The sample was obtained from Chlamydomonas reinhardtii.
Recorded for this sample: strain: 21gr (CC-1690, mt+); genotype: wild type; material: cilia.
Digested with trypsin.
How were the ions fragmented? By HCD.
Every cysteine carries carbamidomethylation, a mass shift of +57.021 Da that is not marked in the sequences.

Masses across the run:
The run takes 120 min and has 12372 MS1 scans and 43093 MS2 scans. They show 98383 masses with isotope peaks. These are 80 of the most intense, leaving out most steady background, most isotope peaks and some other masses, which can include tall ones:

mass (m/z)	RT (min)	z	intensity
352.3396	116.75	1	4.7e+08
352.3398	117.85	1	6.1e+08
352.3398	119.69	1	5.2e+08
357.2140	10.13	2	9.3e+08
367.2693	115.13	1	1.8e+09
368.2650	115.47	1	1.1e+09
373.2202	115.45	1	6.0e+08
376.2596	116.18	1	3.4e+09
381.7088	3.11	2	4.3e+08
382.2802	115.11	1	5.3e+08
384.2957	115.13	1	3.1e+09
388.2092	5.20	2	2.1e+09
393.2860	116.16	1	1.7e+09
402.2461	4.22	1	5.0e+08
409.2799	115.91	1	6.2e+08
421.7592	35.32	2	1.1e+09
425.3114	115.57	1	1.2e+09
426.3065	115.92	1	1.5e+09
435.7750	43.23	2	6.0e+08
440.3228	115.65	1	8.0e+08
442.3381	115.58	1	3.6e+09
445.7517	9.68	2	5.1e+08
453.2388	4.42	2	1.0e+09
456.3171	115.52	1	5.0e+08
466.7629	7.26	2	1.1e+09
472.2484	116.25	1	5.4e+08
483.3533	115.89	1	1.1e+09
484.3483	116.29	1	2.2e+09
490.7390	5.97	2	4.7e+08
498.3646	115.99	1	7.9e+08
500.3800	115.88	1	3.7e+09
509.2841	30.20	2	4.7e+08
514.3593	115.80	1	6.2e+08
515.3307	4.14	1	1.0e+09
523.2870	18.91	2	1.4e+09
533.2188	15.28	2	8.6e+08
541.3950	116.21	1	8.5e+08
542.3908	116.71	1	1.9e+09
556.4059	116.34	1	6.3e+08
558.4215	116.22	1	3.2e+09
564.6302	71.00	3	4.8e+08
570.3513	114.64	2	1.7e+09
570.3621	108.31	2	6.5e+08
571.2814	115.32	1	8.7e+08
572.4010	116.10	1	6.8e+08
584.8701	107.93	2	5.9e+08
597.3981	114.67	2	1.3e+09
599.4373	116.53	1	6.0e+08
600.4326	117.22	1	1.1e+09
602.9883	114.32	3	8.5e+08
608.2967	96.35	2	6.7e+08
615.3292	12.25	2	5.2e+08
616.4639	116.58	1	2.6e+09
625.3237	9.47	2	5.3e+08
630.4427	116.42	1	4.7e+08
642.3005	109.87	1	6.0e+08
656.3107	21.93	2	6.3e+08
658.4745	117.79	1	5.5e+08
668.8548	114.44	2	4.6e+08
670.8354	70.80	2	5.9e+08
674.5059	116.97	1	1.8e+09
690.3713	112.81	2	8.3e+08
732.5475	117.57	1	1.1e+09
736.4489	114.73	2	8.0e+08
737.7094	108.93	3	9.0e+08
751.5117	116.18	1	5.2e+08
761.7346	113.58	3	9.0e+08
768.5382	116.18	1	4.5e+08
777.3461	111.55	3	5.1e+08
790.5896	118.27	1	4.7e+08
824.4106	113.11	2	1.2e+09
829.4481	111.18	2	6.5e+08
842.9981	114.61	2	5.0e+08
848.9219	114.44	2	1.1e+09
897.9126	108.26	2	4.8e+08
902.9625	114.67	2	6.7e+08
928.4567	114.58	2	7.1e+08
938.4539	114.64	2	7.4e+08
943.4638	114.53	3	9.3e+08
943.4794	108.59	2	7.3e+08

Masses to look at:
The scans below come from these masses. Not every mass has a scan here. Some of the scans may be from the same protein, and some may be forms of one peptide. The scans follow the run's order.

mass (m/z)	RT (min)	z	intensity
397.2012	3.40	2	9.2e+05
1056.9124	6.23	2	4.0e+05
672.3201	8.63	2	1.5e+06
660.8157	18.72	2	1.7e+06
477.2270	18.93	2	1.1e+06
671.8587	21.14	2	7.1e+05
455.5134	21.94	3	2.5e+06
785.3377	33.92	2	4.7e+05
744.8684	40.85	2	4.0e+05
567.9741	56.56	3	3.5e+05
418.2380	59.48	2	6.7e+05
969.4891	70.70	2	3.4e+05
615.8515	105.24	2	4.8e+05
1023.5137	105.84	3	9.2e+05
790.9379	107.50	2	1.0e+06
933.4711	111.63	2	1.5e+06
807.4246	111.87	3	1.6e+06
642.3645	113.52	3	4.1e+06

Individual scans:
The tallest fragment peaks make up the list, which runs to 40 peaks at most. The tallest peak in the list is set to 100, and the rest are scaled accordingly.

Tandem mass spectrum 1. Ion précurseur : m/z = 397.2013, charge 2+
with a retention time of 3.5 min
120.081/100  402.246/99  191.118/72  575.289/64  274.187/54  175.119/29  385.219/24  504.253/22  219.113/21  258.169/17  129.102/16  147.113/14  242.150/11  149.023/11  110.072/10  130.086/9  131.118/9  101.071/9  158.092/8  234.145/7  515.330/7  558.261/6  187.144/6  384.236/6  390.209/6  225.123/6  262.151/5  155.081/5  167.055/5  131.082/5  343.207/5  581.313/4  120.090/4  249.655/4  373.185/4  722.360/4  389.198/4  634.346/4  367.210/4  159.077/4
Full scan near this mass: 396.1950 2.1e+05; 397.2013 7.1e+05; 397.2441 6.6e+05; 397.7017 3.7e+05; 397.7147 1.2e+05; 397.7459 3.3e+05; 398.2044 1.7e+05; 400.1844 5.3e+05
Fragment ions:
  120.081 immonium F
  191.118 a2
  575.289 y5
  175.119 y1
  504.253 y4
  219.113 b2
  101.071 immonium Q
  158.092 y1-17
  558.261 y5-17
  390.209 y3
  262.151 y2
  373.185 y3-17
  722.360 y6
Proposed sequence: AFANQSR
Probability correct: 99%
Source protein: Uncharacterized protein (CHLRE_13g564500v5, A0A2K3CZ84)

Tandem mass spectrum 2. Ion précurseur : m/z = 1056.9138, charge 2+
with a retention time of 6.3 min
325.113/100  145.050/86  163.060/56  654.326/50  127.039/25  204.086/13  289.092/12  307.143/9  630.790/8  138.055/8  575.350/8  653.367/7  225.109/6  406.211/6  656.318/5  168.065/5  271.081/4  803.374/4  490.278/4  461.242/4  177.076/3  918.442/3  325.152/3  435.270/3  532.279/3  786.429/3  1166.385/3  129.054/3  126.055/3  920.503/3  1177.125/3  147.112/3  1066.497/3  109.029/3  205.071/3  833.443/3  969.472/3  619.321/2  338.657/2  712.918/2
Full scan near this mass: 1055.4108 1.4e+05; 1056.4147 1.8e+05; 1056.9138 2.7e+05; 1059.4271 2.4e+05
Fragment ions: no assignments
Proposed sequence: unidentified

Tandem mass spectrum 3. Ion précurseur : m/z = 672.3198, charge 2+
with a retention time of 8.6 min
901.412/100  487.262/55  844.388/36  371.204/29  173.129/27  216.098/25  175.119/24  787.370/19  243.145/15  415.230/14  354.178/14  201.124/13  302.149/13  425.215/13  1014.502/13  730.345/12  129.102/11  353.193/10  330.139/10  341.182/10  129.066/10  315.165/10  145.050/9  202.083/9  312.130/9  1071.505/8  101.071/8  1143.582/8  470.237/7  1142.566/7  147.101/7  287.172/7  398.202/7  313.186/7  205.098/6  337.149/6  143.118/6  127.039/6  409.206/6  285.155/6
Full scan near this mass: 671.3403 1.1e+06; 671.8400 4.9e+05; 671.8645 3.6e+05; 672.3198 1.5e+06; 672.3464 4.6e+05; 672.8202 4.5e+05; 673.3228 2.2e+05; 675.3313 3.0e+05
Fragment ions:
  901.412 y11
  487.262 y5
  844.388 y10
  216.098 b3
  175.119 y1
  787.370 y9
  425.215 b6-18
  1014.502 y12
  730.345 y8
  330.139 b5
  129.066 b2
  315.165 internal-SGGL
  202.083 internal-SGG
  312.130 b5-18
  1071.505 y13
  101.071 a2
  470.237 y5-17
  285.155 internal-GGLG
Proposed sequence: GASGGLGGGGGEPGSAR
Probability correct: 99%
Source protein: Uncharacterized protein (CHLRE_13g564500v5, A0A2K3CZ84)

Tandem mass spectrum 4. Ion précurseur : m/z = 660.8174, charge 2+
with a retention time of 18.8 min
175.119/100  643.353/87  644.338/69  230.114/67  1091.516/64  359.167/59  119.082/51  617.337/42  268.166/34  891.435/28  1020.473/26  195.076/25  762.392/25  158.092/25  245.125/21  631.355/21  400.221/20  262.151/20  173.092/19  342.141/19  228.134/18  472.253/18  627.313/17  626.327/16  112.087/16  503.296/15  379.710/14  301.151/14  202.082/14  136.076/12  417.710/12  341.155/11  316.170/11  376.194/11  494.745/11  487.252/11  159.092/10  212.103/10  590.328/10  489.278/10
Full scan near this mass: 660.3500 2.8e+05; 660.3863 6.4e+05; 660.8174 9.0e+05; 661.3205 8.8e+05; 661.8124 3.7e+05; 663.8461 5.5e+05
Fragment ions:
  175.119 y1
  230.114 b2
  1091.516 y9
  891.435 y7
  1020.473 y8
  762.392 y6
  158.092 y1-17
  631.355 y5
  112.087 immonium R-17
  503.296 y4
  301.151 b3
  212.103 b2-18
Proposed sequence: TQAEEMQSQLR
Probability correct: 99%
Source protein: Uncharacterized protein (CHLRE_05g243151v5, A0A2K3DSC7)

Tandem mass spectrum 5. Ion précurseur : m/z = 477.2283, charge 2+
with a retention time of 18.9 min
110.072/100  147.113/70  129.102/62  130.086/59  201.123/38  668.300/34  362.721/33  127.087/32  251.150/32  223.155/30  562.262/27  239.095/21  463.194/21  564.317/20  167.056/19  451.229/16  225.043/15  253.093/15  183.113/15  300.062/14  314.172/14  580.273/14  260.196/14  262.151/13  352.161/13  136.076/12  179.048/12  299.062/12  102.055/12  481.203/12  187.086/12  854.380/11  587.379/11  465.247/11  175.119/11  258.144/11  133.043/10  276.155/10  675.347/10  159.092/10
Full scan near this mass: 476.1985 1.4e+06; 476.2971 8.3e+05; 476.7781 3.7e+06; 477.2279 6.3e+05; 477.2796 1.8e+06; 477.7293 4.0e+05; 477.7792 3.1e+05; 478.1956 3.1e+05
Fragment ions:
  668.300 y5
  262.151 y2
  136.076 immonium Y
  102.055 immonium E
  854.380 y6
  175.119 y1
  159.092 immonium W
Proposed sequence: VWNYESR
Probability correct: 90%
Source protein: Uncharacterized protein (CHLRE_03g143827v5, A0A2K3DV21)

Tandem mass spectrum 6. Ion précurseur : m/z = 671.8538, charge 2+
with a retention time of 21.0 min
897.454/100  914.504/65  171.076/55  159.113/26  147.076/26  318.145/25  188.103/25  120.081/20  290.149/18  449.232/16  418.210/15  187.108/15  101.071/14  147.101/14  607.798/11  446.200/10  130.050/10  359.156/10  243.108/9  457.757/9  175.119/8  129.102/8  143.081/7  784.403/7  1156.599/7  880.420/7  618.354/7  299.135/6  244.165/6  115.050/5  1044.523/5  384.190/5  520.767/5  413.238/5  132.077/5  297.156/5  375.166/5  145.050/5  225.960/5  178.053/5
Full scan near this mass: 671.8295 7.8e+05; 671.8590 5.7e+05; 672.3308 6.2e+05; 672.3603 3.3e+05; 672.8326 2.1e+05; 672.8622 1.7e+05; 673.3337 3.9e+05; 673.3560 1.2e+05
Fragment ions:
  914.504 y9
  159.113 a2
  187.108 b2
  101.071 immonium Q
  243.108 internal-GGQ
  457.757 y9(2+)
  175.119 y1
  1156.599 y12
  618.354 y6
  384.190 internal-PAQS
  297.156 internal-QPA
Proposed sequence: SVGGQPAQSGLVSR
Probability correct: 90%
Source protein: Uncharacterized protein (CHLRE_03g143827v5, A0A2K3DV21)

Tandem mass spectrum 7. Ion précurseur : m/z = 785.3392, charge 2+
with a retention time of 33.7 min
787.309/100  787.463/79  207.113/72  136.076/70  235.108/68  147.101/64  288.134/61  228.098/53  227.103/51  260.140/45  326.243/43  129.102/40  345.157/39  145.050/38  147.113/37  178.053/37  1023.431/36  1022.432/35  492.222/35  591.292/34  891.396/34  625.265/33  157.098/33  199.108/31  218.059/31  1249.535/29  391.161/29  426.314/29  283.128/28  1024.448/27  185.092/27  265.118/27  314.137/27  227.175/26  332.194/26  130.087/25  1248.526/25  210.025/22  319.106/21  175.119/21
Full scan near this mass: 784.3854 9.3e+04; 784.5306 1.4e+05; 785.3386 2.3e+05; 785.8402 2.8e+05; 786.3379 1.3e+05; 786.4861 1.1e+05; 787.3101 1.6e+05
Fragment ions:
  207.113 a2
  136.076 immonium Y
  235.108 b2
  129.102 y1-18
  147.113 y1
  1023.431 y9 iso1
  1022.432 y9
  492.222 y4
  591.292 y5
  891.396 y8
  1249.535 y11 iso1
  332.194 y3
  130.087 y1-17
  1248.526 y11
Proposed sequence: YASPEMANDVCGQK
Probability correct: 99%
Source protein: Uncharacterized protein (CHLRE_13g564500v5, A0A2K3CZ84)

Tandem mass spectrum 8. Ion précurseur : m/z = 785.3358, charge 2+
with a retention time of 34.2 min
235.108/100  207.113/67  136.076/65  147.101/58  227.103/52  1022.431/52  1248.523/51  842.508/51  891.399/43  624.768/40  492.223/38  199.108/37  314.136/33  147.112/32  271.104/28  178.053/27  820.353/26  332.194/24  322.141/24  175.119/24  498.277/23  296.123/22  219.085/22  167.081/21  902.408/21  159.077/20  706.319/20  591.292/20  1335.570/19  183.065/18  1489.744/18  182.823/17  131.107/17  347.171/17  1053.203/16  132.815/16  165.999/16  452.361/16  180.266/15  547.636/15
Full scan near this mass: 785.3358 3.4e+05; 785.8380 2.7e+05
The same precursor as scan 7. Shared peaks include that scan's b2, y1, y3, y4, y5, y8, y9 and y11.
Fragment ions:
  235.108 b2
  207.113 a2
  136.076 immonium Y
  227.103 internal-PE
  1022.431 y9
  1248.523 y11
  891.399 y8
  624.768 y11(2+)
  492.223 y4
  199.108 internal-PE-28
  314.136 internal-SPE
  147.112 y1
  820.353 y7
  332.194 y3
  322.141 b3
  296.123 internal-SPE-18
  159.077 internal-AS
  706.319 y6
  591.292 y5
  1335.570 y12
Proposed sequence: YASPEMANDVCGQK
Probability correct: 99%
Source protein: Uncharacterized protein (CHLRE_13g564500v5, A0A2K3CZ84)

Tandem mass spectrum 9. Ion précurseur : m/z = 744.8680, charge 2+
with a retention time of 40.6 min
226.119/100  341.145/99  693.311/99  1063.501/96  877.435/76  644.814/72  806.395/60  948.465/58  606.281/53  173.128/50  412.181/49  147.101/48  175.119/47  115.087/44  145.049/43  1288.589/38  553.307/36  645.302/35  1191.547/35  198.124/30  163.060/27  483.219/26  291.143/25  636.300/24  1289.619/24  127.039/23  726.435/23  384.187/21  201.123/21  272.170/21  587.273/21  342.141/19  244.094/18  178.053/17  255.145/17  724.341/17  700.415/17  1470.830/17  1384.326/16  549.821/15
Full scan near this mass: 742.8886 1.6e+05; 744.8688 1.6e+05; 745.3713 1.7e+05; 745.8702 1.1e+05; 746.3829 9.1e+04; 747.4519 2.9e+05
Fragment ions:
  226.119 internal-PQ
  341.145 internal-PQD
  693.311 y7
  1063.501 y11
  877.435 y9
  644.814 y13(2+)
  806.395 y8
  948.465 y10
  606.281 y6
  173.128 a2
  412.181 internal-PQDA
  175.119 y1
  1288.589 y13
  1191.547 y12
  198.124 internal-PQ-28
  483.219 internal-PQDAA
  636.300 y13-17(2+)
  201.123 b2
  587.273 y12-18(2+)
Proposed sequence: SLPQDAALSGSESAR
Probability correct: 99%
Source protein: Uncharacterized protein (CHLRE_03g143827v5, A0A2K3DV21)

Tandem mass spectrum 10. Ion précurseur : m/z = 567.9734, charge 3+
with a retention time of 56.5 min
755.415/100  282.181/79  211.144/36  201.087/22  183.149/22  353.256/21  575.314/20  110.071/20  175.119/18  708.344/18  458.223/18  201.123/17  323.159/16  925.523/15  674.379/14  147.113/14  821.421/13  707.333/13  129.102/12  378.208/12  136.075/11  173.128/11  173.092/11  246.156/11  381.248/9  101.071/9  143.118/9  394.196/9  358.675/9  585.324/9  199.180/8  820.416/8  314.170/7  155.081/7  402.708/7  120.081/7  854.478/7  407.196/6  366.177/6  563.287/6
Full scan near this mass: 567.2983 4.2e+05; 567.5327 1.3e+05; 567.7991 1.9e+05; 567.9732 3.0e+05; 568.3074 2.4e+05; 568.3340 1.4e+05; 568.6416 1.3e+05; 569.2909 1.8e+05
Fragment ions:
  575.314 y5
  110.071 immonium H
  175.119 y1
  458.223 b9(2+)
  201.123 a2
  323.159 b6(2+)
  674.379 y6
  246.156 y2
  101.071 immonium Q
  394.196 b8(2+)
  358.675 b7(2+)
  366.177 b3
Proposed sequence: DLHAAHAAQLVTVEAR
Probability correct: 99%
Source protein: Uncharacterized protein (CHLRE_03g143827v5, A0A2K3DV21)

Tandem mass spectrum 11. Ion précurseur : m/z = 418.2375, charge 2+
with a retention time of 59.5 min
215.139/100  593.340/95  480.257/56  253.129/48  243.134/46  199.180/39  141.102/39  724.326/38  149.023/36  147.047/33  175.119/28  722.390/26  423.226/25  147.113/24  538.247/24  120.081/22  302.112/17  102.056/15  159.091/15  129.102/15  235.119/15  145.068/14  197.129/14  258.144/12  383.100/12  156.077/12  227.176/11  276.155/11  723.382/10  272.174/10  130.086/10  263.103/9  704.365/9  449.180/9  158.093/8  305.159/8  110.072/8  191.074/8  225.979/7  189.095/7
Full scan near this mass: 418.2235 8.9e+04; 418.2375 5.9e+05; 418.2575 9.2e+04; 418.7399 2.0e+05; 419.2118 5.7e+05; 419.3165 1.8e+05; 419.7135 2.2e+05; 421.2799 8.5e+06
Fragment ions:
  215.139 a2
  593.340 y5
  480.257 y4
  243.134 b2
  175.119 y1
  722.390 y6
  120.081 immonium F
  102.056 immonium E
  158.093 y1-17
  305.159 y2-17
Proposed sequence: LEIGTFR
Probability correct: 85%
Source protein: Uncharacterized protein (CHLRE_13g564500v5, A0A2K3CZ84)

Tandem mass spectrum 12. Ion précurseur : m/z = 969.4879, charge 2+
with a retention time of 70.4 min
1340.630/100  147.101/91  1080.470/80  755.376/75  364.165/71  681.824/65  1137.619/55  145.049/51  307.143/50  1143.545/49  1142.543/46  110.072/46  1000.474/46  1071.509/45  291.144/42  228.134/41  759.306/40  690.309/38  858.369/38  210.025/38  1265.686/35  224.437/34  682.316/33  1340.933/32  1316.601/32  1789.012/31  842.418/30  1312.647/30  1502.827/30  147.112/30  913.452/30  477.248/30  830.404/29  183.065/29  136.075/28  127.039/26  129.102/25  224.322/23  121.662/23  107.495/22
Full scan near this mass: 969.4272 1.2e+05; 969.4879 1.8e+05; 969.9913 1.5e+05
Fragment ions:
  755.376 y9
  1143.545 y14 iso1
  1142.543 y14
  1000.474 y12
  1071.509 y13
  842.418 y10
  1312.647 y16
  913.452 y11
Proposed sequence: ASSPSPVGLAASASPGGGSAGPR
Probability correct: 90%
Source protein: Uncharacterized protein (CHLRE_03g143827v5, A0A2K3DV21)

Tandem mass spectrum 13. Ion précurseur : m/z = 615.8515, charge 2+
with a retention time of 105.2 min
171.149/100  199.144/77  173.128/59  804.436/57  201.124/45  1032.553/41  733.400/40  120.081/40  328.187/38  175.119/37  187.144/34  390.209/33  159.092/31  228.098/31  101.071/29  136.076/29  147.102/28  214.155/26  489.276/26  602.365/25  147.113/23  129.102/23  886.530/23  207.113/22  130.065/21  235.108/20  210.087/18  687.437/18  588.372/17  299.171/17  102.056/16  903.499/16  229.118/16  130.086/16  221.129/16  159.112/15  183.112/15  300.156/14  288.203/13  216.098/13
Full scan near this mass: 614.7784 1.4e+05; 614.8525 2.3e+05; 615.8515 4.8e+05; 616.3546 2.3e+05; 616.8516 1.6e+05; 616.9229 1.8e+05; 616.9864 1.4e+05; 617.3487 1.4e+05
Fragment ions:
  171.149 a2
  199.144 b2
  804.436 y8
  201.124 internal-VE-28
  1032.553 y10
  733.400 y7
  328.187 b3
  175.119 y1
  390.209 y4
  489.276 y5
  602.365 y6
  102.056 immonium E
  903.499 y9
  229.118 internal-VE
  300.156 internal-EVA
  216.098 internal-GSA
Proposed sequence: VVEVAMLVGSAR
Probability correct: 99%
Source protein: Uncharacterized protein (CHLRE_03g143827v5, A0A2K3DV21)

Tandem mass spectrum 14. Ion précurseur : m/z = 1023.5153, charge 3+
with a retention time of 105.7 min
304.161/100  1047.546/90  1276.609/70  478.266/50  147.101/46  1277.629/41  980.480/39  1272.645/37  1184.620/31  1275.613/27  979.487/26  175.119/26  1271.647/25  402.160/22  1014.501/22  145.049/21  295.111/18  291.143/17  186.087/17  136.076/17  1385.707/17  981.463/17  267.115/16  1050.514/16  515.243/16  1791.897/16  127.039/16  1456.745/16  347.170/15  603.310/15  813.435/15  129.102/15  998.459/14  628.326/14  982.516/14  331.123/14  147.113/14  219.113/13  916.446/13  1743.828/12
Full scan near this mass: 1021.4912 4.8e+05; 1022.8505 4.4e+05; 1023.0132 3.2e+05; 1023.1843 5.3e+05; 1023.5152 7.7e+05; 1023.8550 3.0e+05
Fragment ions: no assignments
Proposed sequence: unassigned

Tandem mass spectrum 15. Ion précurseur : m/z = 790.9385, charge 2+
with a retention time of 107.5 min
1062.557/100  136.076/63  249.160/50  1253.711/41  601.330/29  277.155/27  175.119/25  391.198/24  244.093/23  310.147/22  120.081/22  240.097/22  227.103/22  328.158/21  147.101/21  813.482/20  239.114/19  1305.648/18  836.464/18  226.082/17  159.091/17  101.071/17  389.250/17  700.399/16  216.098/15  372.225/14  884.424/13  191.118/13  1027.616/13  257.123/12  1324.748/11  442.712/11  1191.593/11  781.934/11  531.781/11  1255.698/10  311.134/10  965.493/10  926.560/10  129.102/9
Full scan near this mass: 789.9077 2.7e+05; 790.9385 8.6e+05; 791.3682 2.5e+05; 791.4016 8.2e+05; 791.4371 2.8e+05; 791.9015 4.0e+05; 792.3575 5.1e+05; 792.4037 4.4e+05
Fragment ions:
  1253.711 y11
  601.330 y5
  175.119 y1
  310.147 b3-18
  240.097 b2-17
  328.158 b3
  813.482 y7
  239.114 b2-18
  101.071 a1
  389.250 y3
  700.399 y6
  372.225 y3-17
  1027.616 y9
  257.123 b2
  1324.748 y12
  781.934 parent-18(2+)
  311.134 b3-17
  926.560 y8
Proposed sequence: QQAPETIIVPDTLR
Probability correct: 99%
Source protein: Uncharacterized protein (CHLRE_13g564500v5, A0A2K3CZ84)
Likely also present: YLNEPESATAFLAR, 2+, precursor 791.40. Ions: b2 277.155, b3 391.198, y8 836.464, y10 1062.557, y11 1191.593, y12 1305.648

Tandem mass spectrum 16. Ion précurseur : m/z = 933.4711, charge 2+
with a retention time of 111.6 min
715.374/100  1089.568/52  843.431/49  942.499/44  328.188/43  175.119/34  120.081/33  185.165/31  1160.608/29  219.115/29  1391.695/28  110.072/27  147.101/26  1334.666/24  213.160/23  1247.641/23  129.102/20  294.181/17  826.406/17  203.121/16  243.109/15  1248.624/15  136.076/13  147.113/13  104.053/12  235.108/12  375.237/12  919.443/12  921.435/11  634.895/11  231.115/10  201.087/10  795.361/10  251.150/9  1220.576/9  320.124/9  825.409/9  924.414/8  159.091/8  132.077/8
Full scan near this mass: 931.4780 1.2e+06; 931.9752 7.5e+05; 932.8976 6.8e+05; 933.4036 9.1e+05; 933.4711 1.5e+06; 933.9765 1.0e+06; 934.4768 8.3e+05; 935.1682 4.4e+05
Fragment ions:
  715.374 y6
  1089.568 y9
  843.431 y7
  942.499 y8
  328.188 b3
  175.119 y1
  120.081 immonium F
  185.165 a2
  1160.608 y10
  219.115 internal-AF
  1391.695 y13
  1334.666 y12
  213.160 b2
  1247.641 y11
  826.406 y7-17
  1248.624 b12
  375.237 y3
  320.124 internal-DFG
Proposed sequence: VLDFGSSAFVQPNETVR
Probability correct: 99%
Source protein: Uncharacterized protein (CHLRE_13g564500v5, A0A2K3CZ84)

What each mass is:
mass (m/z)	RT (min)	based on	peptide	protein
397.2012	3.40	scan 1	AFANQSR	Uncharacterized protein (A0A2K3CZ84)
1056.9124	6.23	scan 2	unknown	-
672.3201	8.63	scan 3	GASGGLGGGGGEPGSAR	Uncharacterized protein (A0A2K3CZ84)
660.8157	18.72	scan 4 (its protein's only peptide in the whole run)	TQAEEMQSQLR	Uncharacterized protein (A0A2K3DSC7) (rests on one peptide)
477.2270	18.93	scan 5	VWNYESR	Uncharacterized protein (A0A2K3DV21)
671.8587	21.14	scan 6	SVGGQPAQSGLVSR	Uncharacterized protein (A0A2K3DV21)
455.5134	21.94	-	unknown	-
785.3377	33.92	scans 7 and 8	YASPEMANDVCGQK	Uncharacterized protein (A0A2K3CZ84)
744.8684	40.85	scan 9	SLPQDAALSGSESAR	Uncharacterized protein (A0A2K3DV21)
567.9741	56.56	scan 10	DLHAAHAAQLVTVEAR	Uncharacterized protein (A0A2K3DV21)
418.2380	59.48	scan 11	LEIGTFR	Uncharacterized protein (A0A2K3CZ84)
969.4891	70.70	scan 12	ASSPSPVGLAASASPGGGSAGPR	Uncharacterized protein (A0A2K3DV21)
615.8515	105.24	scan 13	VVEVAMLVGSAR	Uncharacterized protein (A0A2K3DV21)
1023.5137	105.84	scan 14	unknown	-
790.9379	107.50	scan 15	QQAPETIIVPDTLR	Uncharacterized protein (A0A2K3CZ84)
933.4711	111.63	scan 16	VLDFGSSAFVQPNETVR	Uncharacterized protein (A0A2K3CZ84)
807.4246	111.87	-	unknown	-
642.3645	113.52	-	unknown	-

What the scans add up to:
- Scans 1, 3, 7, 8, 11, 15 and 16: 6 peptides of Uncharacterized protein (CHLRE_13g564500v5, A0A2K3CZ84). These scans cover residues 103-109, 200-216, 224-237, 318-331, 335-341 and 766-782 of its 1042 residues.
- Scans 5, 6, 9, 10, 12 and 13: 6 peptides of Uncharacterized protein (CHLRE_03g143827v5, A0A2K3DV21). These scans cover residues 112-126, 483-489, 824-835, 949-964, 1415-1428 and 1649-1671 of its 1706 residues.